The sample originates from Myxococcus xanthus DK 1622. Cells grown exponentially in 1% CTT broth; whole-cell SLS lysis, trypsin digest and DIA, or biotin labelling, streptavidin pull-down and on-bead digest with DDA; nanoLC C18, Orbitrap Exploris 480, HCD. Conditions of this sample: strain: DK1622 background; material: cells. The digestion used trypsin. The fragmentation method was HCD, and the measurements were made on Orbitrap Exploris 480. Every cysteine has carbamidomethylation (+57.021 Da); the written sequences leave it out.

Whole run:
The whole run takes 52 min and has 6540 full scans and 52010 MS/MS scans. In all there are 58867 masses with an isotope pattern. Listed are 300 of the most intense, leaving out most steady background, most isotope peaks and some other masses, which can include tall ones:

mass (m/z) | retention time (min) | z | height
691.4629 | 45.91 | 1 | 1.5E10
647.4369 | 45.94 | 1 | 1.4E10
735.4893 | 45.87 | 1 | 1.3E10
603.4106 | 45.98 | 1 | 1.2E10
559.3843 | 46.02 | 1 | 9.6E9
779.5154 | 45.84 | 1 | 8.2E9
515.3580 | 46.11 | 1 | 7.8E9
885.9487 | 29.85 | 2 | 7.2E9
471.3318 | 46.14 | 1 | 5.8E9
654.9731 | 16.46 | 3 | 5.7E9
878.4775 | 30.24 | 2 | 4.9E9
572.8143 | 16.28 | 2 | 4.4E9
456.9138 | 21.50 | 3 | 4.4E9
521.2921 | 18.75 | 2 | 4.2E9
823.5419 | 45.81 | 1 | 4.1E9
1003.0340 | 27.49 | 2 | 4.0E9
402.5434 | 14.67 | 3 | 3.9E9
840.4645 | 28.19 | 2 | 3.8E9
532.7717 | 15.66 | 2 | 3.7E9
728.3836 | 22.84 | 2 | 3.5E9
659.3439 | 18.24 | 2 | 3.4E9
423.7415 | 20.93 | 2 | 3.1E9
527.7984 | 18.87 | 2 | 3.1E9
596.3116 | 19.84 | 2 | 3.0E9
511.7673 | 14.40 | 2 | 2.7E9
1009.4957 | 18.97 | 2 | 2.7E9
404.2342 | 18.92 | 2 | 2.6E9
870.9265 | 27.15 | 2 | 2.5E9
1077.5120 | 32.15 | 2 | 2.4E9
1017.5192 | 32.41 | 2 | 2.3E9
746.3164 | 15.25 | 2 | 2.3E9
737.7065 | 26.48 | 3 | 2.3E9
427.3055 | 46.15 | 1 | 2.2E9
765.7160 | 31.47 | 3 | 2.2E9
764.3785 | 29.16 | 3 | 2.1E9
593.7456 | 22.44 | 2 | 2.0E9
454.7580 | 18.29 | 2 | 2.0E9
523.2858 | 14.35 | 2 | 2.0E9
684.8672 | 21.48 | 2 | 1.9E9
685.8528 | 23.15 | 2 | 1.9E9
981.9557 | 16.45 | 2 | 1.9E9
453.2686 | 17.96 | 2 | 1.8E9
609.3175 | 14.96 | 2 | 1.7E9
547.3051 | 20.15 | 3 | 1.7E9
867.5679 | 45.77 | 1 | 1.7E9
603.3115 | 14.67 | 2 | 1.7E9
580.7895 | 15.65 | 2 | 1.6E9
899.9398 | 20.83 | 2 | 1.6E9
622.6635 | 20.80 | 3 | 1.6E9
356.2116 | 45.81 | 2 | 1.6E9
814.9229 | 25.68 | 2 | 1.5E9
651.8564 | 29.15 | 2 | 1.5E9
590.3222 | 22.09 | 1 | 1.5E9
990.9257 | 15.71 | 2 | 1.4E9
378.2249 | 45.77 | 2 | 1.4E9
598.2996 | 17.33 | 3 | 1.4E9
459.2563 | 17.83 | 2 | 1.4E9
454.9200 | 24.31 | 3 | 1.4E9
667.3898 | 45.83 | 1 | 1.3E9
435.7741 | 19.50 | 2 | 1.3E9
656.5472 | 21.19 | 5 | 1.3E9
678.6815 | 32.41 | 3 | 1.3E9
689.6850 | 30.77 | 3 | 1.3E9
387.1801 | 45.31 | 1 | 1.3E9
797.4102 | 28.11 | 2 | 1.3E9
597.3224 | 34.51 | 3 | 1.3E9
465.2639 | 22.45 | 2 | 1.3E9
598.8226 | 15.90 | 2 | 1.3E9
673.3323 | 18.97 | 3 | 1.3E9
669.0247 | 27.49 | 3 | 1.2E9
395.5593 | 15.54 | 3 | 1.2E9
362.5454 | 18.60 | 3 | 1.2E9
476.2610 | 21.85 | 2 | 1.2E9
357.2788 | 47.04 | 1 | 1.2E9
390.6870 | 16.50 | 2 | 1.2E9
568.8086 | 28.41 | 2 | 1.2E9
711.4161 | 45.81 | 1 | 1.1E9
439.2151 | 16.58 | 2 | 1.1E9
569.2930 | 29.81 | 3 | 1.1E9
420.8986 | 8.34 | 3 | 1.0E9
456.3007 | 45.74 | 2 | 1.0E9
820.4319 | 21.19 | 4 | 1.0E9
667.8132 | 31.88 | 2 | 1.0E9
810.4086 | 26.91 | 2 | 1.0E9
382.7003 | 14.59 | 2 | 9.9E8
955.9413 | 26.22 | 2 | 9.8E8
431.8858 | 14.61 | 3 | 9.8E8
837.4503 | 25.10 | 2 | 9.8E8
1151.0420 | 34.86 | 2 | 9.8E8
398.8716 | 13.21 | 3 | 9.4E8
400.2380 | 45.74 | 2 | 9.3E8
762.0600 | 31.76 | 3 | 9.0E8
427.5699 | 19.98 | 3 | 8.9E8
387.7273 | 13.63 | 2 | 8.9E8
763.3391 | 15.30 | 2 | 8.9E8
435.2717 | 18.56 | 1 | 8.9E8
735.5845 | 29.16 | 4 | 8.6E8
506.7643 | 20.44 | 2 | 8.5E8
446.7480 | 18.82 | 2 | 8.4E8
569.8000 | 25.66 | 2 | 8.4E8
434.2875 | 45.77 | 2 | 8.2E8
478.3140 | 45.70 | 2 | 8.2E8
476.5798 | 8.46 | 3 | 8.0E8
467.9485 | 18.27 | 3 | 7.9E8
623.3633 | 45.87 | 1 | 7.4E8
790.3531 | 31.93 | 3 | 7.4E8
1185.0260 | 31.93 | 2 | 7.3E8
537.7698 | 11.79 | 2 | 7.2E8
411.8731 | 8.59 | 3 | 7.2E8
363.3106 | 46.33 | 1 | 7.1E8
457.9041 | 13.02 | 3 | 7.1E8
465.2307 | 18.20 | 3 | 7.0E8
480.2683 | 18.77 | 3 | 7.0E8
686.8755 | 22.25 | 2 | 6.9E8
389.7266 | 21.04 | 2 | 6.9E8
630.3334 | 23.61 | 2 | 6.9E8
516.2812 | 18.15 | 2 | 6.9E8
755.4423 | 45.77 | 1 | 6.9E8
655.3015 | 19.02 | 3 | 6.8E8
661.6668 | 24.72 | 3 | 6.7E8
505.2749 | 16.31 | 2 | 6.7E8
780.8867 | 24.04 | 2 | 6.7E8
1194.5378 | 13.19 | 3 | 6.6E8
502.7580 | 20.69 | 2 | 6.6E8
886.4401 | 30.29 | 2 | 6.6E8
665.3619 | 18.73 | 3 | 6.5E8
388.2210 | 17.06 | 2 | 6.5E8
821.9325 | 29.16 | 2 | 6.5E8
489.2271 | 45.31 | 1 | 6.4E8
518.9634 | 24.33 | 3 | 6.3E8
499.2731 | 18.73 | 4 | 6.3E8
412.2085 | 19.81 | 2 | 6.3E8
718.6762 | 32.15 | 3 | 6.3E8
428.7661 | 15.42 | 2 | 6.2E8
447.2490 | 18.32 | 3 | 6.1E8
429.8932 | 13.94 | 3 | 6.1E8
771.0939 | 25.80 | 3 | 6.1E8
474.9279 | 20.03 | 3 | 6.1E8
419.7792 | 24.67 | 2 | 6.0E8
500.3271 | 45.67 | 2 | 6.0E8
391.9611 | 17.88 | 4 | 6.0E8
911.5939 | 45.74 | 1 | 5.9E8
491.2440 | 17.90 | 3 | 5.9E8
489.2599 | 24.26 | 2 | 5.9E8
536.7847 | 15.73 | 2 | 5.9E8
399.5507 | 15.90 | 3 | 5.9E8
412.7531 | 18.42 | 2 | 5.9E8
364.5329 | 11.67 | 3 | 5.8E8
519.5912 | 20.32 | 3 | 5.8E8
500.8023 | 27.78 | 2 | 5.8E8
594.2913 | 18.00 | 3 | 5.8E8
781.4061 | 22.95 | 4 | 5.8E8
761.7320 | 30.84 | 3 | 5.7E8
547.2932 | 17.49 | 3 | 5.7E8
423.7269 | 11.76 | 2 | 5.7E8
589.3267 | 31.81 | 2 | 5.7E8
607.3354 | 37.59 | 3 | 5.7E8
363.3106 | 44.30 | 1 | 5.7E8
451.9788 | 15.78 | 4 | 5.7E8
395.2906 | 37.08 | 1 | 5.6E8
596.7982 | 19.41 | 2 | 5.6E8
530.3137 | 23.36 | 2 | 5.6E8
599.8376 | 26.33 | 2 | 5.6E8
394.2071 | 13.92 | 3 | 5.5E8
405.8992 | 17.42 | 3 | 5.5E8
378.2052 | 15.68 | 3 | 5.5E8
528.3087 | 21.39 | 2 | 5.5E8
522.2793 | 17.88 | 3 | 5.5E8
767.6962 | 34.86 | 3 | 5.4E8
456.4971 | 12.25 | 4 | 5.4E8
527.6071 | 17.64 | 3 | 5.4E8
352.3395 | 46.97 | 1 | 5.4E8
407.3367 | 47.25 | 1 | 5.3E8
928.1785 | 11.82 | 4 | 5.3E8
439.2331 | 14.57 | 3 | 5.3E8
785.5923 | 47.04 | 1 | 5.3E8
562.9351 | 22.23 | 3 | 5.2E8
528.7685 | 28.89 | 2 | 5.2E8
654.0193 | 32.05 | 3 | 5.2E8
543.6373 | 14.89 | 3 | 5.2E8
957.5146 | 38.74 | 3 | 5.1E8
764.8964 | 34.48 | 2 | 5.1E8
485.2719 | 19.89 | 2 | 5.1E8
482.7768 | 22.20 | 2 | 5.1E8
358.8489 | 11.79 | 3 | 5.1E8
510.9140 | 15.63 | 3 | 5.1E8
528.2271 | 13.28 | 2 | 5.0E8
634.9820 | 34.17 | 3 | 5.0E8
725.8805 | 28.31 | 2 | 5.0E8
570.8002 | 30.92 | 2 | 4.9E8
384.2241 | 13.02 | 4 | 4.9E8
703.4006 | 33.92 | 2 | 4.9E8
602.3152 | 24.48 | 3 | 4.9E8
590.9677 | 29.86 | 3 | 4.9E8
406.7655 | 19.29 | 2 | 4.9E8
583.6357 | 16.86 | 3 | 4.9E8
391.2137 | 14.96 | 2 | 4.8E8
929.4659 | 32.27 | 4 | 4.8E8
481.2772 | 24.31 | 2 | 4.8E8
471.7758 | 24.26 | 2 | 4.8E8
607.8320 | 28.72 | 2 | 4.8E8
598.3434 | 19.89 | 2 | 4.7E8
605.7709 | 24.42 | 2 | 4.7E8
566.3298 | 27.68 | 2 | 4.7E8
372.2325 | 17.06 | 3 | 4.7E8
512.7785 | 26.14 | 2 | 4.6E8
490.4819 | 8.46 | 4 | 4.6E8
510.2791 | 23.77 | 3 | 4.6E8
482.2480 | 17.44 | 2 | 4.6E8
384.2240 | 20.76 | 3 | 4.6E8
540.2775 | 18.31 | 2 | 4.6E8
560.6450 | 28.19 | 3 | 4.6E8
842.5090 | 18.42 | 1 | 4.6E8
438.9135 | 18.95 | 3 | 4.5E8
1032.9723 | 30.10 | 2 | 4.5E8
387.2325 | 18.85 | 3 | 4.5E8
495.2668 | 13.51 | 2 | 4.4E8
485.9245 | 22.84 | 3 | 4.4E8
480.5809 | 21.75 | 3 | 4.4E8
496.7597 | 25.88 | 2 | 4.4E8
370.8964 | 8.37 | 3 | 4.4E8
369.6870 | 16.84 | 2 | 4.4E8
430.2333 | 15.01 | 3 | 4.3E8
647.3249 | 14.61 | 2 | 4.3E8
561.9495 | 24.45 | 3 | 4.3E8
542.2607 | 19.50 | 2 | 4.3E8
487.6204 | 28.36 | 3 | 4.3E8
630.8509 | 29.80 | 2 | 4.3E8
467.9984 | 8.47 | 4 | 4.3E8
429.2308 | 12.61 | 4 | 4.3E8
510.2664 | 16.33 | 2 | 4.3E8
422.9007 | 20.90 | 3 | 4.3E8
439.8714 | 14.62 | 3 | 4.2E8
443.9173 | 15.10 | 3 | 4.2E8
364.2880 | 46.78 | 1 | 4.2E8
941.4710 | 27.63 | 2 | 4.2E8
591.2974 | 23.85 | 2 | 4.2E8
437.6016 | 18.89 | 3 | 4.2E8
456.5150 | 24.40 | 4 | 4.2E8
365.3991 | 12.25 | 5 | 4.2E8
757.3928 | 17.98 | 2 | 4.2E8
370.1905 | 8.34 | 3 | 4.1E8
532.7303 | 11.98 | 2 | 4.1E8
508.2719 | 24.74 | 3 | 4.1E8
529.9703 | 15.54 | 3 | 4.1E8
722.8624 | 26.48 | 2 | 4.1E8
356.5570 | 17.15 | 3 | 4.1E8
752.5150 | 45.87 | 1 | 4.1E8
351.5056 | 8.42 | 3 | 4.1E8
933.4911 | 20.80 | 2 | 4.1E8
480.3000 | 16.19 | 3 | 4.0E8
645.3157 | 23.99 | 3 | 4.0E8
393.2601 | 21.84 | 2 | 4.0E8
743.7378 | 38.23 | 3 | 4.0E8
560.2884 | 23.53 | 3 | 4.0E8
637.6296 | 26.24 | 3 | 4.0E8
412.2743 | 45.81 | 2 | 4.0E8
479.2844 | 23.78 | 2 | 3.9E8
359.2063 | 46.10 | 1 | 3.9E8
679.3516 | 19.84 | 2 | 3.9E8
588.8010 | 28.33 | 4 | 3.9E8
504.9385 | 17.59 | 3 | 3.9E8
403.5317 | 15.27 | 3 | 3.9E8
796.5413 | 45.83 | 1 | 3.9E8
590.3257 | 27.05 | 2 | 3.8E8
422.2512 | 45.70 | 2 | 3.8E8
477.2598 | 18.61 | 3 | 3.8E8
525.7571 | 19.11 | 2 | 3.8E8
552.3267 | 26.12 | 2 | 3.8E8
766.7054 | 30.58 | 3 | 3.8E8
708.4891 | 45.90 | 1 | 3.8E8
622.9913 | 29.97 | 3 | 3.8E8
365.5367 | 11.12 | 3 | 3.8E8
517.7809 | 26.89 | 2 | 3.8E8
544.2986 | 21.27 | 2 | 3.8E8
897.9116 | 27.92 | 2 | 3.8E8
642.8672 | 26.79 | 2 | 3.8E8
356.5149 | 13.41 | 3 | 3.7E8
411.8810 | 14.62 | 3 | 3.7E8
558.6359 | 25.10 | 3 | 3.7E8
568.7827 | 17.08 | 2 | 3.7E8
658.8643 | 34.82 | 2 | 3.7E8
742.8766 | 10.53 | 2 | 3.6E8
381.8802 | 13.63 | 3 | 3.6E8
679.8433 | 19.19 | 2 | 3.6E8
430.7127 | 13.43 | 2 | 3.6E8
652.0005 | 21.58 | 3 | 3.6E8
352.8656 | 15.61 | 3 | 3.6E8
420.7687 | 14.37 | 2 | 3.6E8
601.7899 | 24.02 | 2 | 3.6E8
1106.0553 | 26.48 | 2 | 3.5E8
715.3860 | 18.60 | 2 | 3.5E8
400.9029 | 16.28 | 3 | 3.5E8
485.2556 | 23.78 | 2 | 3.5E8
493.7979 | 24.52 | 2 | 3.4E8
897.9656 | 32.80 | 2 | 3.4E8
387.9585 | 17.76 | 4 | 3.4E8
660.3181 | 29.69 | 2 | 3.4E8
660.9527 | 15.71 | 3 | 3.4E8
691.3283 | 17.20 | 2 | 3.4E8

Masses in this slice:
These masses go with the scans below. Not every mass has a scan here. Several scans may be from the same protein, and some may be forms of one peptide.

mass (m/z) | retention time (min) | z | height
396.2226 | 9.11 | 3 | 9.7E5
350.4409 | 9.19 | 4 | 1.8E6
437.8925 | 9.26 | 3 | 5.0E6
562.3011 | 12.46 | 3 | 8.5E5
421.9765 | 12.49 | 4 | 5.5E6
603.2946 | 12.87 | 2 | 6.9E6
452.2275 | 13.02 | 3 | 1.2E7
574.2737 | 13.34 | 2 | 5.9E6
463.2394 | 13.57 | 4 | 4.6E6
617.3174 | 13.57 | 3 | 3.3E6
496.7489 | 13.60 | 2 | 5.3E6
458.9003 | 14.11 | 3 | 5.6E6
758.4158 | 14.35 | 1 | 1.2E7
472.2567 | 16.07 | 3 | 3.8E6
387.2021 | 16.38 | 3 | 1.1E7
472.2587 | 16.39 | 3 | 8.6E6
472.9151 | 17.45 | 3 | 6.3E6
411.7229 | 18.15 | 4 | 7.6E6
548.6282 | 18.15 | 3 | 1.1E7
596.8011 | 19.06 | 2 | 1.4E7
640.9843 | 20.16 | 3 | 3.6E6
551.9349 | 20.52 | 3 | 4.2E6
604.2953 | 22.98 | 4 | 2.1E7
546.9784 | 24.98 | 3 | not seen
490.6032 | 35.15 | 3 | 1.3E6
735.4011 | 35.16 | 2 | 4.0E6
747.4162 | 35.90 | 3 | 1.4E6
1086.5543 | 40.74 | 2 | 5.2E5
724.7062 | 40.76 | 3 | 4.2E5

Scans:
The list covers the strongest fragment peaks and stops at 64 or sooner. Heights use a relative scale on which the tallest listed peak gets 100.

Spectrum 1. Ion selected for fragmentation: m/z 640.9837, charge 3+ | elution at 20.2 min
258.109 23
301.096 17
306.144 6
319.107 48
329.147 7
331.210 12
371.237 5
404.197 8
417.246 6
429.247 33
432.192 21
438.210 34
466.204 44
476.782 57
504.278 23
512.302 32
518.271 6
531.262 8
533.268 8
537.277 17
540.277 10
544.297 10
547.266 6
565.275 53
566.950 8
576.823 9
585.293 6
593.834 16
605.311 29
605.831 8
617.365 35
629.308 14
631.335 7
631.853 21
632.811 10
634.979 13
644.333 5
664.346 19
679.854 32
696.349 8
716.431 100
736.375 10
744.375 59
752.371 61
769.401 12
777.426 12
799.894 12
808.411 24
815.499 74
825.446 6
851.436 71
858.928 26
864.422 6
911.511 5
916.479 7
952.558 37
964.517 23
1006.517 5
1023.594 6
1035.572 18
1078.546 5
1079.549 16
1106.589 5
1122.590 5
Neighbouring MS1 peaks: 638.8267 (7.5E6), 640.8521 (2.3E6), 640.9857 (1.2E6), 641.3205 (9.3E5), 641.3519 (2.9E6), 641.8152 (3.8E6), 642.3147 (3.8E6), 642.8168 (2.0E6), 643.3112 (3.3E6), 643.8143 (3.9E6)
Sequence: GFTQEGDVALRTEADGVR (prob. 90%)
Interpreted peaks: y14^2+ 744.375; y13^2+ 679.854; y16^2+ 858.928; y15^2+ 808.411; y11^2+ 593.834; b12-18^2+ 629.308; precursor-18^3+ 634.979; y3 331.210; y15-17^2+ 799.894; y10^2+ 544.297; b3 306.144
Another precursor seems to contribute: AGEAHVVLSLER (2+, m/z 640.85): b3 258.109; b4 329.147; y3 417.246; b5 466.204; y4 504.278; b6 565.275; y5 617.365; b7 664.346; y6 716.431; b8 777.426; y7 815.499; y8 952.558; y9 1023.594; b11 1106.589

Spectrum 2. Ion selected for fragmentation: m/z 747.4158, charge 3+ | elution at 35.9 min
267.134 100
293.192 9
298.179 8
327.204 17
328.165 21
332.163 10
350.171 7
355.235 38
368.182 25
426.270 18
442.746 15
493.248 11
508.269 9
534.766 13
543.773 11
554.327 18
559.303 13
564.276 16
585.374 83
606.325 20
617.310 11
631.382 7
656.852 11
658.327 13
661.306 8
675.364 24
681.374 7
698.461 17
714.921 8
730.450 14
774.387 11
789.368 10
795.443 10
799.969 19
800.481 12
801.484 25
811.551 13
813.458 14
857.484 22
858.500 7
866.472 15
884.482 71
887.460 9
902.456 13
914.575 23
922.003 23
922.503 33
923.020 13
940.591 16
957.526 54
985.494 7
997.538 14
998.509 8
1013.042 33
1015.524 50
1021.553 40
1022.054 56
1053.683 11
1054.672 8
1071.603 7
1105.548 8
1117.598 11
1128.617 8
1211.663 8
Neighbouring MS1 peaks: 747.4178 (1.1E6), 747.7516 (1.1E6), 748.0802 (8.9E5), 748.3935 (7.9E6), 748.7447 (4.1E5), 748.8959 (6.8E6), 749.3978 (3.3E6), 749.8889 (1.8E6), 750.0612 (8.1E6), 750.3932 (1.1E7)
Sequence: VVQAEDGLCSKLELLPLLSR (prob. 99%)
Interpreted peaks: y5 585.374; y18^2+ iso1 1022.054; y17^2+ 957.526; y18^2+ 1021.553; y18-17^2+ 1013.042; y16^2+ iso1 922.503; y16^2+ 922.003; y15^2+ 857.484; y14^2+ 799.969; y6 698.461; b3 327.204; y8 940.591; y7 811.551; y9 1053.683; y5^2+ 293.192; y12^2+ 714.921; y18^3+ 681.374

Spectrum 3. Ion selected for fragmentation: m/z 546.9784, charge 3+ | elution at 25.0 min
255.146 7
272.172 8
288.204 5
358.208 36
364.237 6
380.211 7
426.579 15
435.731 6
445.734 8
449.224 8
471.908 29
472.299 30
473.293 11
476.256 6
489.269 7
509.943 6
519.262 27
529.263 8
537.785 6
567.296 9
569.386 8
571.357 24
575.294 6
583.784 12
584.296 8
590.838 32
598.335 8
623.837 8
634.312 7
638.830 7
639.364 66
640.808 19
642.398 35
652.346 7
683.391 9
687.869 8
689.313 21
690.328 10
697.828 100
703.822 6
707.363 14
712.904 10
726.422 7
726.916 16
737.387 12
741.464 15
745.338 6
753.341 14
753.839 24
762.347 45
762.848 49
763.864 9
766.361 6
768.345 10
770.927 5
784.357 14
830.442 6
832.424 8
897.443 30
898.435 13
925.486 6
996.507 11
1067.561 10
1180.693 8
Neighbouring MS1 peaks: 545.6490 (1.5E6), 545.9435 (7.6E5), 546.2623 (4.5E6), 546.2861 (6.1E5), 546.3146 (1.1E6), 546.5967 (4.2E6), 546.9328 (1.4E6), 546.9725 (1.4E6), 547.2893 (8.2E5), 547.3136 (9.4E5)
Sequence: TLFPPEKEQPALLR (prob. 90%)
Interpreted peaks: y11^2+ 639.364; y10^2+ 590.838; y11^3+ 426.579; y12^2+ 712.904; b10^2+ 584.296; y5 569.386; b10-18^2+ 575.294; y2 288.204

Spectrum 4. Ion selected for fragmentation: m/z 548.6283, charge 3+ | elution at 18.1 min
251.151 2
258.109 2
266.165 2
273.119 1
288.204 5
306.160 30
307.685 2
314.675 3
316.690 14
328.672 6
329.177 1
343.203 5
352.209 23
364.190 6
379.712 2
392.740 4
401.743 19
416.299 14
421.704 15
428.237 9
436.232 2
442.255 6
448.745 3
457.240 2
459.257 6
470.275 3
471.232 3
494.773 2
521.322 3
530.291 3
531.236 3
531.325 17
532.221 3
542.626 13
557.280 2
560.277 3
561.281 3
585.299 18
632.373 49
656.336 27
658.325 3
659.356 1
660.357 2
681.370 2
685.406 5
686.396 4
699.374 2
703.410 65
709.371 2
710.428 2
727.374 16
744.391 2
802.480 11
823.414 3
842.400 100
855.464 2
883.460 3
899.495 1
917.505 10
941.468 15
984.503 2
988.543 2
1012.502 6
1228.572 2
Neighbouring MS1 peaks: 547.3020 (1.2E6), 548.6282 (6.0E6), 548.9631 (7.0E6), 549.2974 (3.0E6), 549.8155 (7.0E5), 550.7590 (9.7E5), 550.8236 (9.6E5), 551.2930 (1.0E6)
Sequence: ARLEDAADVATDKLR (prob. 99%)
Interpreted peaks: b8 842.400; y6 703.410; y5 632.373; b6 656.336; y6^2+ 352.209; y7^2+ 401.743; b5 585.299; y4 531.325; b7 727.374; b8^2+ 421.704; b9 941.468; y5^2+ 316.690; y3 416.299; precursor-18^3+ 542.626; y7 802.480; y8 917.505; b6^2+ 328.672; b7^2+ 364.190; b10 1012.502; y8^2+ 459.257; y6-18^2+ 343.203; y2 288.204; y6-18 685.406; y7-18^2+ 392.740; b4 470.275; y10^2+ 530.291; a7 699.374; b12 1228.572; y9^2+ 494.773; y5-18^2+ 307.685; y4^2+ 266.165; internal DAA 258.109; y9 988.543; b11^2+ 557.280; y8-18 899.495

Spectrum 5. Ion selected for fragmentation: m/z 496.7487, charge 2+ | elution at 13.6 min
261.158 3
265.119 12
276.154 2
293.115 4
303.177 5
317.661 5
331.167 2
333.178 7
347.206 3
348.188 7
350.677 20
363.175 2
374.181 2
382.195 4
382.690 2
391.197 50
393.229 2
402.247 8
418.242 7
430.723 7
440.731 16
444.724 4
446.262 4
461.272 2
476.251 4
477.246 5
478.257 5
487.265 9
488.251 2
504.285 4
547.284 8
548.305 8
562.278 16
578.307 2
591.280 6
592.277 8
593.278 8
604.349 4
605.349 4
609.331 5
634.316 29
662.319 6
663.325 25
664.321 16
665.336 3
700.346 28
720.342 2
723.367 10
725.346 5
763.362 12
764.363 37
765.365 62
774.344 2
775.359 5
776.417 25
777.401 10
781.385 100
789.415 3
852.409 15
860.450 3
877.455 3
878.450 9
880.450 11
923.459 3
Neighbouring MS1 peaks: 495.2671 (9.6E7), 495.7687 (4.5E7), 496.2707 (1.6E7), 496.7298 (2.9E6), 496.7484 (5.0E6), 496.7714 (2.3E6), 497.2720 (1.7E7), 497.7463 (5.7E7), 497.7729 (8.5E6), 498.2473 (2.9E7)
Sequence: SELDSISNK (prob. 90%)
Interpreted peaks: y7 776.417; y6 663.325; y5 548.305; y3 348.188; y8-17^2+ 444.724; y2 261.158; y4 461.272

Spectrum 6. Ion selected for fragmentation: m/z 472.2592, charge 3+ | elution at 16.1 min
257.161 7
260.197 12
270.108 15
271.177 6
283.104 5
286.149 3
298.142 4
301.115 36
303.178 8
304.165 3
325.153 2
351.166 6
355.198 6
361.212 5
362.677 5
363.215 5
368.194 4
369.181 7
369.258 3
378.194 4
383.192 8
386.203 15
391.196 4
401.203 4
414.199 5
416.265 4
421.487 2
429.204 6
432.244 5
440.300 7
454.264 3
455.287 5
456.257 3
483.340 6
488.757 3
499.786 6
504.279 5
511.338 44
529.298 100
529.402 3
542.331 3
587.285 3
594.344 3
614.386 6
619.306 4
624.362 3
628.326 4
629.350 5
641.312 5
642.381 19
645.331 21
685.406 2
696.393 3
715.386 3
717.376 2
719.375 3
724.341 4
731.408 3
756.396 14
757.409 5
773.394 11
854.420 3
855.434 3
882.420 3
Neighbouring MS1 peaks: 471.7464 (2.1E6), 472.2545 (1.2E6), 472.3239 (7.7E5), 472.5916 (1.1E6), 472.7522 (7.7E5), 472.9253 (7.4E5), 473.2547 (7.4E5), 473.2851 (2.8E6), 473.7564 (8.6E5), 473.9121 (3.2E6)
Sequence: RLVAAMQDNIQR (prob. 99%)
Interpreted peaks: b5 511.338; y5 645.331; b6 642.381; y6 773.394; y2 303.178; b4 440.300; a5 483.340; a6 614.386; y3 416.265; y6-18^2+ 378.194; y2-17 286.149; b6-18 624.362; b3 369.258
Another precursor seems to contribute: ADNIPGDLK (2+, m/z 471.75): y2 260.197; b3 301.115; b4 414.199; y4 432.244; y5 529.298

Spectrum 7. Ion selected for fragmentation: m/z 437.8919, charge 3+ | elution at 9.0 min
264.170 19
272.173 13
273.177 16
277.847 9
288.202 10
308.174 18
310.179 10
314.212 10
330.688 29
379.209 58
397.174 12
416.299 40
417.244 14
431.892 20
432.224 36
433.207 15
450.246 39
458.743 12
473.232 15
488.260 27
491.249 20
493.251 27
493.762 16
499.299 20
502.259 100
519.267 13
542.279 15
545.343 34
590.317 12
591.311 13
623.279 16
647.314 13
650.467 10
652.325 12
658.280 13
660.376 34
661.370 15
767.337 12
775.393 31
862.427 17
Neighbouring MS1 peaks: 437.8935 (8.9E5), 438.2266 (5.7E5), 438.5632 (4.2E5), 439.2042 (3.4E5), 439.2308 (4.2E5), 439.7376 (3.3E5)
Sequence: HGIAASDDELRK (prob. 99%)
Interpreted peaks: b4 379.209; y3 416.299; b5 450.246; precursor-17^3+ 432.224; y5 660.376; y4 545.343; y6 775.393; y5^2+ 330.688; precursor-18^3+ 431.892; y4-18^2+ 264.170; b3 308.174; y7 862.427; y4^2+ 273.177; b6-18 519.267; b8 767.337

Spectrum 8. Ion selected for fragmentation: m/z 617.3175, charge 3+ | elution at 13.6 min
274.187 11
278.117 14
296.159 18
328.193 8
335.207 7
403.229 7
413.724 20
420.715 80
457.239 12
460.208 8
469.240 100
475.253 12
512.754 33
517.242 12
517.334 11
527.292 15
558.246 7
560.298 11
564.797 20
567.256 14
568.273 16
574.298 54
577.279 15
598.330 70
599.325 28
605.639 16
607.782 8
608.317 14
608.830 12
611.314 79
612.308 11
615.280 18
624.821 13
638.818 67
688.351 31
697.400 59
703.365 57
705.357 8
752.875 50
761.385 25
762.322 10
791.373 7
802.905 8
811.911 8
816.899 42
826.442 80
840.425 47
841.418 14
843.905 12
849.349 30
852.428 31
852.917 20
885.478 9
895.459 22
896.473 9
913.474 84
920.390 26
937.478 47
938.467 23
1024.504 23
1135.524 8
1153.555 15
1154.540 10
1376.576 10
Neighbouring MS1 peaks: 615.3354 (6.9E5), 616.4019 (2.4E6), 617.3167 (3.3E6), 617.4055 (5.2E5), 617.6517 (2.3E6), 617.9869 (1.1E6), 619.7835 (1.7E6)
Sequence: ARGELAVESPHEVEQAK (prob. 99%)
Interpreted peaks: y8^2+ 469.240; b9 913.474; y7^2+ 420.715; b8 826.442; precursor-18^3+ 611.314; b6 598.330; b12^2+ 638.818; b7 697.400; y6 703.365; b11^2+ 574.298; b14^2+ 752.875; y7 840.425; y8 937.478; b15^2+ 816.899; y9^2+ 512.754; b16^2+ 852.428; b13^2+ 688.351; y9 1024.504; b9-18 895.459; b8^2+ 413.724; y10-18^2+ 568.273; y10 1153.555; b5 527.292; y10^2+ 577.279; b9^2+ 457.239; y4 475.253; b16-17^2+ 843.905; a9 885.478; y15-18^2+ 802.905; y15^2+ 811.911; y10-18 1135.524

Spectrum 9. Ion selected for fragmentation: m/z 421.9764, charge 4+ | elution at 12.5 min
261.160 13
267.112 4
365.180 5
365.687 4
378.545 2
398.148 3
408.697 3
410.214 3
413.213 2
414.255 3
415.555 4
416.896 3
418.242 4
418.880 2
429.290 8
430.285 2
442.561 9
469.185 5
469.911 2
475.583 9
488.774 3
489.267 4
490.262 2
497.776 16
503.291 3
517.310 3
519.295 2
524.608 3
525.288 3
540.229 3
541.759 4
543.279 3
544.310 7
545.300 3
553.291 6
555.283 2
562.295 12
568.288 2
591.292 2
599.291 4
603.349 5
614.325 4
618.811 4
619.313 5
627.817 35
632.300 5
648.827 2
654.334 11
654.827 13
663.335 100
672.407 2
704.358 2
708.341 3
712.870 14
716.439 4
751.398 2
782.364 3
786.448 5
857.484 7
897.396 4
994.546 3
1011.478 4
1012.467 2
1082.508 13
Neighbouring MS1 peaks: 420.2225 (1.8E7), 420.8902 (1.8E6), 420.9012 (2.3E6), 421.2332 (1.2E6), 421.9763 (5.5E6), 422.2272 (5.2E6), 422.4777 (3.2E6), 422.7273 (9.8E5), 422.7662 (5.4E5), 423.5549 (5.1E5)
Sequence: IFVAMEHANKDGKPK (prob. 99%)
Interpreted peaks: y12^2+ 663.335; y11^2+ 627.817; y9^2+ 497.776; y13^2+ 712.870; y12-17^2+ 654.827; b2 261.160; y12-18^2+ 654.334; y12^3+ 442.561; y13^3+ 475.583; y8 857.484; y5 544.310; y10-18^2+ 553.291; internal AMEH 469.185; y7 786.448; y11-18^2+ iso1 619.313; internal EH 267.112; y11-18^2+ 618.811; y9-17^2+ 489.267; y9 994.546; y9-18^2+ 488.774; internal MEH 398.148; y14^3+ 524.608; y11^3+ 418.880; y6 672.407; y13-17^2+ 704.358

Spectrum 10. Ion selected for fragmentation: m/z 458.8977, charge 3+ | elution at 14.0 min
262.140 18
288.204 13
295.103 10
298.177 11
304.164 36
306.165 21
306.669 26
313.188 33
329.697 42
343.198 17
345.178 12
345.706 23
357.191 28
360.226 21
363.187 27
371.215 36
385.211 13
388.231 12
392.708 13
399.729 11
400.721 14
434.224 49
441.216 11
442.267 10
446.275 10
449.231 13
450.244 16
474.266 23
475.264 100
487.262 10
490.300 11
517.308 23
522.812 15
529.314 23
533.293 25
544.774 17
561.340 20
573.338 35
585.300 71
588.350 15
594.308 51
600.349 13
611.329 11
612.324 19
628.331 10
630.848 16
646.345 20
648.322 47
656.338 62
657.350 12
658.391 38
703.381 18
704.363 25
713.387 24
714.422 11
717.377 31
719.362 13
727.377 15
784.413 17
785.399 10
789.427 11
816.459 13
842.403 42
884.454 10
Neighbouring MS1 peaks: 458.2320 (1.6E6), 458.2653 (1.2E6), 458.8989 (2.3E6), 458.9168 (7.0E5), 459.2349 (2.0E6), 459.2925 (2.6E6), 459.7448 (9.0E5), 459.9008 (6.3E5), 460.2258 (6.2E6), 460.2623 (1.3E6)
Against scan 4, this peptide measures about 269.19 Da lighter. Shared peaks include scan 4's b5, b6, b7 and b8. Shifted by that mass: that scan's y4 to 262.140 (y2 here), y5 to 363.187 (y3 here), y6 to 434.224 (y4 here), y7 to 533.293 (y5 here), y8 to 648.322 (y6 here).
Sequence: ARLEDAADVATDK (prob. 90%)
Interpreted peaks: b5 585.300; b6 656.338; y4 434.224; y6 648.322; b8 842.403; y3 363.187; y5 533.293; y2 262.140; b7 727.377; y7 719.362; y3-18 345.178

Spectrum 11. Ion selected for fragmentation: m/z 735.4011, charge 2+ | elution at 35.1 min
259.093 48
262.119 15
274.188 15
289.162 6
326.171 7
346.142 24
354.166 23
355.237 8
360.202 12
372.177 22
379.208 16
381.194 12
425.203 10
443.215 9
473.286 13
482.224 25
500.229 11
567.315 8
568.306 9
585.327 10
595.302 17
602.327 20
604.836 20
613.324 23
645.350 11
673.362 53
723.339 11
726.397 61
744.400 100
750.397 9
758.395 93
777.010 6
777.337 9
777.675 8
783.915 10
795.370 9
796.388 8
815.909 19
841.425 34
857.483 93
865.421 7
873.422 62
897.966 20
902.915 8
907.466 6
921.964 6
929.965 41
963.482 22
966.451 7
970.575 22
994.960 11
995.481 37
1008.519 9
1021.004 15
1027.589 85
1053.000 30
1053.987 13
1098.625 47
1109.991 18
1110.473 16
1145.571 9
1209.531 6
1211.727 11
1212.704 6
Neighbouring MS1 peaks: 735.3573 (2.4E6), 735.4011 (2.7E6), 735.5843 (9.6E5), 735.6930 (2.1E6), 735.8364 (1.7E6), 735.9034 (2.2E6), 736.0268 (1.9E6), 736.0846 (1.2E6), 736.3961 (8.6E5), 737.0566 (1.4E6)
Sequence: EELAGLLAAELANR (prob. 99%)
Interpreted peaks: y7 744.400; y8 857.483; y10 1027.589; b7 726.397; y6 673.362; b2 259.093; y11 1098.625; b5-18 482.224; b3-18 354.166; b6 613.324; b3 372.177; y9 970.575; y5 602.327; b6-18 595.302; y4 473.286; y3 360.202; b5 500.229; y12 1211.727; b4-18 425.203; a6 585.327; b4 443.215; internal LAGL 355.237; y2 289.162
Another precursor seems to contribute: GFGFIAQDDGGADVFCHHTAIQTDGFR (4+, m/z 735.58): b3 262.119; y3 379.208; y6 723.339; y8 907.466; y10 1145.571

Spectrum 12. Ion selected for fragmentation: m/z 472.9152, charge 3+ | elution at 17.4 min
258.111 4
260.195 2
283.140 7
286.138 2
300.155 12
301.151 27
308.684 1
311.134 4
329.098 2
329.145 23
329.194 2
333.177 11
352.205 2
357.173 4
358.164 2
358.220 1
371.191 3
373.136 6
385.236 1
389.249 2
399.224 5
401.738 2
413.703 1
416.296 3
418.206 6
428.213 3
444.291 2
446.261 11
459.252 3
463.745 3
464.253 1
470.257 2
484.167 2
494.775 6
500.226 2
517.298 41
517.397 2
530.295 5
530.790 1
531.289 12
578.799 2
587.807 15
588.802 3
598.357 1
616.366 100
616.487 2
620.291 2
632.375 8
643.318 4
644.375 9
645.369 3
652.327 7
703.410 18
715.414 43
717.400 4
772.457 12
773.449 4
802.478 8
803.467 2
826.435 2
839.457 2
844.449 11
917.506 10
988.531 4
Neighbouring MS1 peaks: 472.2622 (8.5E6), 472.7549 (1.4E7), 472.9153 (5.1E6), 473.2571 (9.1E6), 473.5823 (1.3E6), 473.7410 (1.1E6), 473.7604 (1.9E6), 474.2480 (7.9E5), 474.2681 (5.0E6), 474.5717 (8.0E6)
Against scan 4, this peptide measures about 227.14 Da lighter. Shared peaks include that scan's y6^2+, y7, y7^2+, y8, y8^2+, y9, y9^2+ and y10^2+. Moved by the same mass: scan 4's b5 to 358.164 (b3 here), b7 to 500.226 (b5 here).
Sequence: LEDAADVATDKLR (prob. 99%)
Interpreted peaks: y6 703.410; y11^2+ 587.807; y8 917.506; y7 802.478; y5 632.375; y12^2+ 652.327; y9^2+ 494.775; y10^2+ 530.295; y12-18^2+ 643.318; y9 988.531; y8^2+ 459.252; y3 416.296; y6^2+ 352.205; y7^2+ 401.738; b5 500.226; y11-18^2+ 578.799; b3 358.164
Another precursor seems to contribute: DGGVVALDAK (2+, m/z 472.75): b4 329.145; y3 333.177; b5 428.213; y4 446.261; y5 517.298; y6 616.366; y8 772.457

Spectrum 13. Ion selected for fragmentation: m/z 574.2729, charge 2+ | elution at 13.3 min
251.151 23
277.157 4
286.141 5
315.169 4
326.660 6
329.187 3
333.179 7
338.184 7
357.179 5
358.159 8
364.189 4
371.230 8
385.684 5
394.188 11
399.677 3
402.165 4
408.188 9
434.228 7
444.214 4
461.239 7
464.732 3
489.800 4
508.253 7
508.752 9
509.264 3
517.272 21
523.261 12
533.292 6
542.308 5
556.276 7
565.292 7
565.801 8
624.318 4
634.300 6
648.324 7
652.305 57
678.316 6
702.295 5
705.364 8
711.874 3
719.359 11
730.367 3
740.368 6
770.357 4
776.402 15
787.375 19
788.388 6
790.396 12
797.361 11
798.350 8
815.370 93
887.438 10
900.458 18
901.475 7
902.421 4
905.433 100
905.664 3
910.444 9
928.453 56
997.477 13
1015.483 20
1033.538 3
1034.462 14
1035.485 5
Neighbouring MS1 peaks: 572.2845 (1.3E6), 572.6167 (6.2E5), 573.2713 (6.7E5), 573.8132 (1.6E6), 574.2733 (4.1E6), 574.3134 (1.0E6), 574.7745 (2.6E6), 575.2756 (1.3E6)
Compared with scan 10, the neutral mass is about 227.14 Da lighter. Recurring here: that scan's y4, y5, y6 and y7. Moved by the same mass: scan 10's b5 to 358.159 (b3 here).
Sequence: LEDAADVATDK (prob. 90%)
Interpreted peaks: y9 905.433; y10 1034.462; y8 790.396; y7 719.359; b3 358.159; y6 648.324; y4 434.228; y5 533.292; internal ADV 286.141; internal AADV 357.179; y9-18^2+ 444.214
Another precursor seems to contribute: LKEAMLNEAK (2+, m/z 573.81): b3 371.230; y4 461.239; y6 705.364; y7 776.402; y9 1033.538

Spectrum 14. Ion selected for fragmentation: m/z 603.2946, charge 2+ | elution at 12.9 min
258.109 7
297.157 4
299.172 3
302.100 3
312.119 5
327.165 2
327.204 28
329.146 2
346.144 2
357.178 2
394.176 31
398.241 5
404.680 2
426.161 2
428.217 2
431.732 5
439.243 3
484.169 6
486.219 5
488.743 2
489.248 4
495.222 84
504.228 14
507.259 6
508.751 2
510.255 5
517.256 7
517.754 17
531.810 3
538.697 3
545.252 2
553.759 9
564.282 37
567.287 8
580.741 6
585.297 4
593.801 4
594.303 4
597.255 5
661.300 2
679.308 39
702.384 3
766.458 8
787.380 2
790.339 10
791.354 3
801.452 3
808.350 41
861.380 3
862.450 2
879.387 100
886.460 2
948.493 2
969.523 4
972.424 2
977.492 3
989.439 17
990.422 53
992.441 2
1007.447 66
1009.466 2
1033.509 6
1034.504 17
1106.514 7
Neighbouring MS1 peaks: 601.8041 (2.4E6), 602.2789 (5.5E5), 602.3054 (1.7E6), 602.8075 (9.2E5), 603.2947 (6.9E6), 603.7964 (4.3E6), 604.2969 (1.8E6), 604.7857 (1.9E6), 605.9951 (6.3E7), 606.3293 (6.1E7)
Against scan 2, this peptide measures about 1034.65 Da lighter. Shared peaks include scan 2's b3. Shifted by that mass, divided by the ion's charge: scan 2's y16^2+ to 404.680 (y7^2+ here), y18^2+ to 504.228 (y9^2+ here).
Sequence: VVQAEDGLCSK (prob. 99%)
Interpreted peaks: y8 879.387; y9-18^2+ 495.222; y9 1007.447; y9-17 990.422; y7 808.350; y6 679.308; y5 564.282; y3 394.176; b3 327.204; y9-18 989.439; y9^2+ 504.228; y7-18 790.339; y10^2+ 553.759; y10 1106.514; y4 507.259; b4 398.241; b5-17 510.255; y4-18 489.248; internal VQA 299.172; y8-18 861.380; internal EDG 302.100; internal VQAE 428.217; y10-17^2+ 545.252; y7^2+ 404.680; y6-18 661.300; internal QAE 329.146

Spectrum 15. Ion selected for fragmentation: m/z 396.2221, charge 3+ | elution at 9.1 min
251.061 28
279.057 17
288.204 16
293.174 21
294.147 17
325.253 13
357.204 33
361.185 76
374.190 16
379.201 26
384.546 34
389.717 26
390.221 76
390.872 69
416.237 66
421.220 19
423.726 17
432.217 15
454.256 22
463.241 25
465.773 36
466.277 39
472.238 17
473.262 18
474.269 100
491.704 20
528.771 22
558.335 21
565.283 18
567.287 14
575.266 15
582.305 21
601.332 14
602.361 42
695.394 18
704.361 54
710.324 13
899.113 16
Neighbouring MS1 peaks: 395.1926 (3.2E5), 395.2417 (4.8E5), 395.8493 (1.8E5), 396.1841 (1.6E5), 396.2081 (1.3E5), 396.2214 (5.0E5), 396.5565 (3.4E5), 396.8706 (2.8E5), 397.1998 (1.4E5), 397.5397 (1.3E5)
Sequence: QQVTQKLEGR (prob. 99%)
Interpreted peaks: y4 474.269; y3 361.185; precursor-18^3+ 390.221; y7^2+ 416.237; y5 602.361; y8^2+ iso1 466.277; y8^2+ 465.773; b6^2+ 357.204; y5-17^2+ 293.174; b6-18 695.394; b5-18 567.287

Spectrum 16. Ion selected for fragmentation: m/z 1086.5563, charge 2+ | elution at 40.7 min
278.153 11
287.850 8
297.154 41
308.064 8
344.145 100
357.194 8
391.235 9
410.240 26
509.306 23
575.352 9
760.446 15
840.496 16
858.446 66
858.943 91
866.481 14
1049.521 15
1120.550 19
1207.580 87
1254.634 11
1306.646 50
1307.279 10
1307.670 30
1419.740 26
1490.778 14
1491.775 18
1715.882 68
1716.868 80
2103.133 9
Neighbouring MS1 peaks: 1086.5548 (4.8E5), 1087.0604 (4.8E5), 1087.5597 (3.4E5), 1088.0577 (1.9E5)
Sequence: DLDIPQALVSACEGAGLALMK (prob. 99%)
Interpreted peaks: b3 344.145; y17^2+ iso1 858.943; y12 1207.580; y17 1715.882; y17^2+ 858.446; y13 1306.646; internal PQA 297.154; y14 1419.740; internal IPQA 410.240; internal PQALV 509.306; y11 1120.550; y15 iso1 1491.775; y8 760.446; y10 1049.521; y15 1490.778; y2 278.153; y5 575.352; y3 391.235

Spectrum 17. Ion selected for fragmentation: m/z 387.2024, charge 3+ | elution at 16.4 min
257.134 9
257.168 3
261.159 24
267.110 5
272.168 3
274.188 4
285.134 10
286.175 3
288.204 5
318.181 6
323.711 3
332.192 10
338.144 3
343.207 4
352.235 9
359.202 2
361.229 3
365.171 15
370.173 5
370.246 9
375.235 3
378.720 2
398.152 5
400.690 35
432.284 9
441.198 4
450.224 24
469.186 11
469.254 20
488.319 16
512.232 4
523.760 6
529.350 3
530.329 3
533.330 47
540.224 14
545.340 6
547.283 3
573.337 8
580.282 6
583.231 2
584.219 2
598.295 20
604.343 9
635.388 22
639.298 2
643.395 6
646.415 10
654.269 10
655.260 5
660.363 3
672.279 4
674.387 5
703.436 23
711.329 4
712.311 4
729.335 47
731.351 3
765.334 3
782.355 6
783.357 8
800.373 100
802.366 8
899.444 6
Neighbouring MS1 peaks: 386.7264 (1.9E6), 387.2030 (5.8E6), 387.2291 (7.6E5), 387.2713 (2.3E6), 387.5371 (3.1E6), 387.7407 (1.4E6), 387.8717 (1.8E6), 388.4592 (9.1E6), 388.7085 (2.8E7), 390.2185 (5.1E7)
Relative to scan 9, this peptide measures about 525.29 Da lighter. Shared peaks include scan 9's b2. Moved by the same mass, divided by the ion's charge: scan 9's y8 to 332.192 (y3 here), y9 to 469.254 (y4 here), y11^2+ to 365.171 (y6^2+ here), y12^2+ to 400.690 (y7^2+ here).
Sequence: IFVAMEHANK (prob. 99%)
Interpreted peaks: y7 800.373; y6 729.335; y7^2+ 400.690; b2 261.159; b8^2+ 450.224; y5 598.295; y4 469.254; y6^2+ 365.171; internal AMEH 469.186; y3 332.192; b8 899.444; internal FVA 318.181; y5-18 580.282; y7-18 782.355; y9^2+ 523.760; internal EH 267.110; internal MEH 398.152; y6-17 712.311; y6-18 711.329; internal EHA 338.144

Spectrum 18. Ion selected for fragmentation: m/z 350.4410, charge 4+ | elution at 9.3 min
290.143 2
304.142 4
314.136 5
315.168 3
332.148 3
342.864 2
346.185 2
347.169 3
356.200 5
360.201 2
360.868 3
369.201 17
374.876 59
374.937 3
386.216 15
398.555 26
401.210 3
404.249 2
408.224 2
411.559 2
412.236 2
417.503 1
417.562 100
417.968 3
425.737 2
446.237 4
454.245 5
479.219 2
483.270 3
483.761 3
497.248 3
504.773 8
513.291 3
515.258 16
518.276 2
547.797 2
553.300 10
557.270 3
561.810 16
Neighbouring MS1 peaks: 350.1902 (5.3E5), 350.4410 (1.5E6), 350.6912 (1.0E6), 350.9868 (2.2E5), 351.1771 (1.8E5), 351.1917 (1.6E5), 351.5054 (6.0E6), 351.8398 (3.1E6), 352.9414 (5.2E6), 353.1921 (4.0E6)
Sequence: unidentified

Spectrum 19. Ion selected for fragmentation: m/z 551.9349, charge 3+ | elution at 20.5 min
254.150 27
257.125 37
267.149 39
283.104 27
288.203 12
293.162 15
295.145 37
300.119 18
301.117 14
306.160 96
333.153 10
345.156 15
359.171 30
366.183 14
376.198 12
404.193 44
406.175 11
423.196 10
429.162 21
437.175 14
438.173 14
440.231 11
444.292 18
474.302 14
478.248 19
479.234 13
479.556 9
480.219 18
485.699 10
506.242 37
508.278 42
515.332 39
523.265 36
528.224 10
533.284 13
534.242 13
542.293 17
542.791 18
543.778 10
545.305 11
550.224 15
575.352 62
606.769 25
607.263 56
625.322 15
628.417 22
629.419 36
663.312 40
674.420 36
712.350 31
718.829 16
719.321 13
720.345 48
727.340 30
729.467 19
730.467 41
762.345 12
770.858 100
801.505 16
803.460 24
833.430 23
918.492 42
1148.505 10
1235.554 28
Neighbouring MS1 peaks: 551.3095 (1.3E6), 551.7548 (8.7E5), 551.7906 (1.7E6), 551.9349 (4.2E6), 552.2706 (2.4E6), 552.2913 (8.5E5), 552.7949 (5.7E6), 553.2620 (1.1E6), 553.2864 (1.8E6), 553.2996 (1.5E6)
Sequence: ISQLLEDRDYDMR (prob. 99%)
Interpreted peaks: y12^2+ 770.858; y2 306.160; y10^2+ 663.312; y11^2+ 727.340; y9^2+ 606.769; y11-17^2+ 718.829; y8^2+ 550.224; y12-17^2+ 762.345
Another precursor seems to contribute: SPDEVTSVLR (2+, m/z 551.79): y2 288.203; b3 300.119; b4 429.162; y4 474.302; y5 575.352; y6 674.420; y7 803.460; y8 918.492

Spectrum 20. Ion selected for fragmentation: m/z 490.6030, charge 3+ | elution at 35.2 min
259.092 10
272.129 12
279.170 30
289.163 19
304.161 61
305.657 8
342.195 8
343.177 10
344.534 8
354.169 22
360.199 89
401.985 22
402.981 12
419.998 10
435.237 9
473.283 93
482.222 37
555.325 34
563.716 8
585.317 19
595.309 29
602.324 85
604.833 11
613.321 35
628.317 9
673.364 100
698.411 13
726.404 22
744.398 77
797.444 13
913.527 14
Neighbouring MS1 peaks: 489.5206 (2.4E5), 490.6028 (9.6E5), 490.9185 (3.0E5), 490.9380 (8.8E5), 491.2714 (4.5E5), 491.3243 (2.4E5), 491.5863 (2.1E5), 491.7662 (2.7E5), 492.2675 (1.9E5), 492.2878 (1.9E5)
Same neutral mass as scan 11, in a different charge state and at about the same time. Shared peaks include scan 11's b6, b7, y2, y3, y4, y5, y6 and y7.
Sequence: EELAGLLAAELANR (prob. 99%)
Interpreted peaks: y6 673.364; y4 473.283; y3 360.199; y5 602.324; y7 744.398; b5-18 482.222; b6 613.321; b6-18 595.309; b3-18 354.169; b7 726.404; y2 289.163; a7 698.411; b8 797.444; y3-17 343.177; b2 259.092

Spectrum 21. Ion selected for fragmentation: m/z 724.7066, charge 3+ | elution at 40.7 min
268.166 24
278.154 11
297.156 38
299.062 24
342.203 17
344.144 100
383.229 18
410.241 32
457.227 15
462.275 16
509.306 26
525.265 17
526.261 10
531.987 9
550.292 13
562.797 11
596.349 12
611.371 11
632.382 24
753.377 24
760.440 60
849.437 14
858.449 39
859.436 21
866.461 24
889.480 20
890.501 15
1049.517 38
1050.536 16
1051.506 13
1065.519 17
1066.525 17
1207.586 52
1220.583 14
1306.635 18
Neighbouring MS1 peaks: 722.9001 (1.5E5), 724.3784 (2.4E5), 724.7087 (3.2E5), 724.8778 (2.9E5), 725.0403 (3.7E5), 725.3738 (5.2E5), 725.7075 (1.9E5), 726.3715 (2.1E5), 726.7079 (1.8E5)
Same neutral mass as scan 16, in a different charge state and at about the same time. Recurring here: scan 16's b3, y2, y8, y10, y12, y13 and y17^2+.
Sequence: DLDIPQALVSACEGAGLALMK (prob. 99%)
Interpreted peaks: b3 344.144; y8 760.440; y12 1207.586; y17^2+ 858.449; internal PQA 297.156; y10 1049.517; internal IPQA 410.241; internal PQALV 509.306; y6 632.382; b7 753.377; b8 866.461; y9 889.480; y13 1306.635; y10^2+ 525.265; internal LDI 342.203; y4 462.275; b4 457.227; b8-17 849.437; y2 278.154

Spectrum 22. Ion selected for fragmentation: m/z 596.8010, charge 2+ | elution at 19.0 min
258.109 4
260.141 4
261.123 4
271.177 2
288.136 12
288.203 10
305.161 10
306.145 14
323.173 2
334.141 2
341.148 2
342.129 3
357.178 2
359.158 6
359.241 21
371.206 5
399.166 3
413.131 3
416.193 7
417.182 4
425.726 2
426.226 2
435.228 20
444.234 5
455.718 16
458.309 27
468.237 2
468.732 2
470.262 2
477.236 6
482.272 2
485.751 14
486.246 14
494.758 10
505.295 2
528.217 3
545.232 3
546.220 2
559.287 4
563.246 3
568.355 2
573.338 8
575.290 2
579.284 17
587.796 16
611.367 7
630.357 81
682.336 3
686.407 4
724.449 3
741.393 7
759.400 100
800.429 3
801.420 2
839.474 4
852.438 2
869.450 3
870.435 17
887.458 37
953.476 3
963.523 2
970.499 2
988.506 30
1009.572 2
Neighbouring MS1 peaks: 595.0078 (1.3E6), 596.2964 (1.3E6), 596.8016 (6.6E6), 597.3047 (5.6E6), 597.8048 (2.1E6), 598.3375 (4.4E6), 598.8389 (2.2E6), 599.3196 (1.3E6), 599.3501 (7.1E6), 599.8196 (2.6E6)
Relative to scan 1, the neutral mass is about 728.34 Da lighter. Recurring here: that scan's b3. Shifted by that mass, divided by the ion's charge: that scan's y15^2+ to 444.234 (y8^2+ here), y16^2+ to 494.758 (y9^2+ here).
Sequence: GFTQEGDVALR (prob. 99%)
Interpreted peaks: y7 759.400; y6 630.357; y8 887.458; y9 988.506; y4 458.309; y3 359.241; y8-18^2+ 435.228; y8-17 870.435; precursor-18^2+ 587.796; y9-17^2+ 486.246; b3 306.145; y9-18^2+ 485.751; b3-18 288.136; y2 288.203; y9^2+ 494.758; y5 573.338; y7-18 741.393; b4-18 416.193; internal TQE 359.158; y8^2+ 444.234; y10-18^2+ 559.287; internal QE 258.109; b4-17 417.182; b5 563.246; b5-18 545.232; y8-18 869.450; y2-17 271.177; y9-18 970.499; b5-17 546.220; internal TQE-18 341.148

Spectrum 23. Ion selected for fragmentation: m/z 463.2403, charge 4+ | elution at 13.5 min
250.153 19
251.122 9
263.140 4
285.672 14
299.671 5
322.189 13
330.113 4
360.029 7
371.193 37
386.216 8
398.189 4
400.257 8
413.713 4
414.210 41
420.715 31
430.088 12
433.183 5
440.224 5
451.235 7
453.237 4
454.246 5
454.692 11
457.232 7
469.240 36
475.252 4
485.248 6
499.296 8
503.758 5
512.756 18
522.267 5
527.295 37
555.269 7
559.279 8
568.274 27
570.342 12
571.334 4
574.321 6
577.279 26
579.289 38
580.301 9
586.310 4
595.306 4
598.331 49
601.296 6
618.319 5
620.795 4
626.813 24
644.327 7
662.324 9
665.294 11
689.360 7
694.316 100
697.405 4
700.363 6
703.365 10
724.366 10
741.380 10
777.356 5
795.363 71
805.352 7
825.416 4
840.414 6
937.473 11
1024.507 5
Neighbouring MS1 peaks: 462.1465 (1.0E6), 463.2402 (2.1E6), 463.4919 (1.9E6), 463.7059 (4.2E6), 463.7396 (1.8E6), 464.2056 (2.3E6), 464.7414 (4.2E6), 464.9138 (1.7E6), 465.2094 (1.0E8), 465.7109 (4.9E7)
Same neutral mass as scan 8, in a different charge state and at about the same time. Recurring here: that scan's y6, y7, y7^2+, y8, y8^2+, y9, y9^2+ and y10^2+.
Sequence: ARGELAVESPHEVEQAK (prob. 99%)
Interpreted peaks: b6 598.331; b4 414.210; internal GELA 371.193; b5 527.295; y8^2+ 469.240; y7^2+ 420.715; y10-18^2+ 568.274; y10^2+ 577.279; y11^2+ 626.813; y9^2+ 512.756; y8 937.473; y6 703.365; y12^2+ 662.324; a4 386.216; a5 499.296; y5 574.321; y7 840.414; b6^2+ 299.671; y9-18^2+ 503.758; y9 1024.507; y4 475.252; b7 697.405
Another precursor seems to contribute: MTDGAEFR (2+, m/z 463.71): y2 322.189; y4 522.267; y5 579.289; y6 694.316; y7 795.363

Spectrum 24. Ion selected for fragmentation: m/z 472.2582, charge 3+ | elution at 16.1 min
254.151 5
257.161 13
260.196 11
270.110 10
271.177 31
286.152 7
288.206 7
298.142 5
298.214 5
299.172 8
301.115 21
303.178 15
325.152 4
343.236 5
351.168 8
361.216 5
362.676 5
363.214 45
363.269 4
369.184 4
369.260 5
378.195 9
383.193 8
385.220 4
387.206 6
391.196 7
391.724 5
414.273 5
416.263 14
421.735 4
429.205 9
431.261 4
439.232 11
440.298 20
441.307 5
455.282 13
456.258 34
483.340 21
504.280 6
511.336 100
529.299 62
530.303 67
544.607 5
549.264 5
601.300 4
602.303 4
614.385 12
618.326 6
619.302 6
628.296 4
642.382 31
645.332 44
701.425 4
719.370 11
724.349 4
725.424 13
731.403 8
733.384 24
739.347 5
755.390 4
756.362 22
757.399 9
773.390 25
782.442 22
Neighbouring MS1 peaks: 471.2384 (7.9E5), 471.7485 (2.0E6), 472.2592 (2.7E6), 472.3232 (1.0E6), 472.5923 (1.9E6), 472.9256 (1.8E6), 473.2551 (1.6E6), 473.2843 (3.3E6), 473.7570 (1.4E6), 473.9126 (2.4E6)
Same precursor as scan 6 and at about the same time. The peaks in common include scan 6's b3, b4, b5, b6, y2, y3, y5 and y6.
Sequence: RLVAAMQDNIQR (prob. 99%)
Interpreted peaks: b5 511.336; y4 530.303; y5 645.332; b6 642.382; y6 773.390; y6-17 756.362; a5 483.340; b4 440.298; y2 303.178; y3 416.263; a6 614.385; y6-18^2+ 378.195; y2-17 286.152; b3 369.260; y6-18 755.390

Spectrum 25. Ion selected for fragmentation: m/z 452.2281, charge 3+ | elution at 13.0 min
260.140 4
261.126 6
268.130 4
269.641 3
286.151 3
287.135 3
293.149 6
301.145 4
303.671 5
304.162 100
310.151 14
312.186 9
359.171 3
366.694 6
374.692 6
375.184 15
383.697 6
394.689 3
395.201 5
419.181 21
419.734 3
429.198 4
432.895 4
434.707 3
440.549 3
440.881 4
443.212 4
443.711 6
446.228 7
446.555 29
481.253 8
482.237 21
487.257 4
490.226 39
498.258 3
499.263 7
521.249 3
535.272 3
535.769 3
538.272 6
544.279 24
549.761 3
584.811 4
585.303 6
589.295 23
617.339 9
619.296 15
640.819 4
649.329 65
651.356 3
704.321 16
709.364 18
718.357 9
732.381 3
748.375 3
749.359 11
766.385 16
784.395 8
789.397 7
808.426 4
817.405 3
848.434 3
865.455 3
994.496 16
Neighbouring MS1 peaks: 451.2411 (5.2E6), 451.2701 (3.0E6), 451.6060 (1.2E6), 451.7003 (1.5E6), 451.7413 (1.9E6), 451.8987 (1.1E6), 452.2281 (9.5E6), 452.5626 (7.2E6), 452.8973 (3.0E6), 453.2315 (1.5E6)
Sequence: none found

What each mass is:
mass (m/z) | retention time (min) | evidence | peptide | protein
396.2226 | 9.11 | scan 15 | QQVTQKLEGR | FtsH ternary system domain-containing protein (Q1D8B3)
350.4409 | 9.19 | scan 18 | no label | -
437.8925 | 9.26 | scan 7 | HGIAASDDELRK | Periplasmic chaperone PpiD (Q1D910)
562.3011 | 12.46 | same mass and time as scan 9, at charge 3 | IFVAMEHANKDGKPK | 3-oxoacid CoA-transferase family, subunit B (Q1D5V2)
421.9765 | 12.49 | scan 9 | IFVAMEHANKDGKPK | 3-oxoacid CoA-transferase family, subunit B (Q1D5V2)
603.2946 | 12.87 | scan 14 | VVQAEDGLCSK | FtsH ternary system domain-containing protein (Q1D8B3)
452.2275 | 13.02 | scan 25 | no label | -
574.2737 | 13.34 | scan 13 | LEDAADVATDK | FtsH ternary system domain-containing protein (Q1D8B3)
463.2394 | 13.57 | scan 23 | ARGELAVESPHEVEQAK | FtsH ternary system domain-containing protein (Q1D8B3)
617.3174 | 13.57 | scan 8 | ARGELAVESPHEVEQAK | FtsH ternary system domain-containing protein (Q1D8B3)
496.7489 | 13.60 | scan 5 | SELDSISNK | FtsH ternary system domain-containing protein (Q1D8B3)
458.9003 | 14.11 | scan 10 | ARLEDAADVATDK | FtsH ternary system domain-containing protein (Q1D8B3)
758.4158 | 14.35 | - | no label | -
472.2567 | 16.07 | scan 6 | RLVAAMQDNIQR | DUF3467 domain-containing protein (Q1CXJ2)
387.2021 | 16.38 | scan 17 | IFVAMEHANK | 3-oxoacid CoA-transferase family, subunit B (Q1D5V2)
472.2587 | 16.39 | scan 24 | RLVAAMQDNIQR | DUF3467 domain-containing protein (Q1CXJ2)
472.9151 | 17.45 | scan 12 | LEDAADVATDKLR | FtsH ternary system domain-containing protein (Q1D8B3)
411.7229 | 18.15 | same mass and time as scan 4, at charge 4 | ARLEDAADVATDKLR | FtsH ternary system domain-containing protein (Q1D8B3)
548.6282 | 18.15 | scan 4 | ARLEDAADVATDKLR | FtsH ternary system domain-containing protein (Q1D8B3)
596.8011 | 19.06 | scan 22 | GFTQEGDVALR | FtsH ternary system domain-containing protein (Q1D8B3)
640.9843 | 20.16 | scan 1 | GFTQEGDVALRTEADGVR | FtsH ternary system domain-containing protein (Q1D8B3)
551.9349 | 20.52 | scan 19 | ISQLLEDRDYDMR | hprK
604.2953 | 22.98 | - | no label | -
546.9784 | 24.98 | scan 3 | TLFPPEKEQPALLR | Periplasmic chaperone PpiD (Q1D910)
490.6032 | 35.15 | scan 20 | EELAGLLAAELANR | FtsH ternary system domain-containing protein (Q1D8B3)
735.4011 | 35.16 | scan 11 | EELAGLLAAELANR | FtsH ternary system domain-containing protein (Q1D8B3)
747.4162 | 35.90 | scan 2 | VVQAEDGLCSKLELLPLLSR | FtsH ternary system domain-containing protein (Q1D8B3)
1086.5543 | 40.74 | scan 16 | DLDIPQALVSACEGAGLALMK | hprK
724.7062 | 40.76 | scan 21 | DLDIPQALVSACEGAGLALMK | hprK

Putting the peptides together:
- Scans 1, 2, 4, 5, 8, 10, 11, 12, 13, 14, 15, 20, 22 and 23: 12 peptides of FtsH ternary system domain-containing protein (MXAN_2899, Q1D8B3). These scans cover residues 16-67, 91-107, 116-140 and 146-154 of its 188 residues.
- Scans 3 and 7: 2 peptides of Periplasmic chaperone PpiD (MXAN_2644, Q1D910). These scans cover residues 110-121 and 394-407 of its 524 residues.
- Scans 9 and 17: 2 peptides of 3-oxoacid CoA-transferase family, subunit B (MXAN_3789, Q1D5V2). These scans cover residues 139-153 of its 218 residues.
- Scans 16, 19 and 21: 2 peptides of HPr kinase/phosphorylase (hprK, Q1CY36). These scans cover residues 6-18 and 96-116 of its 321 residues.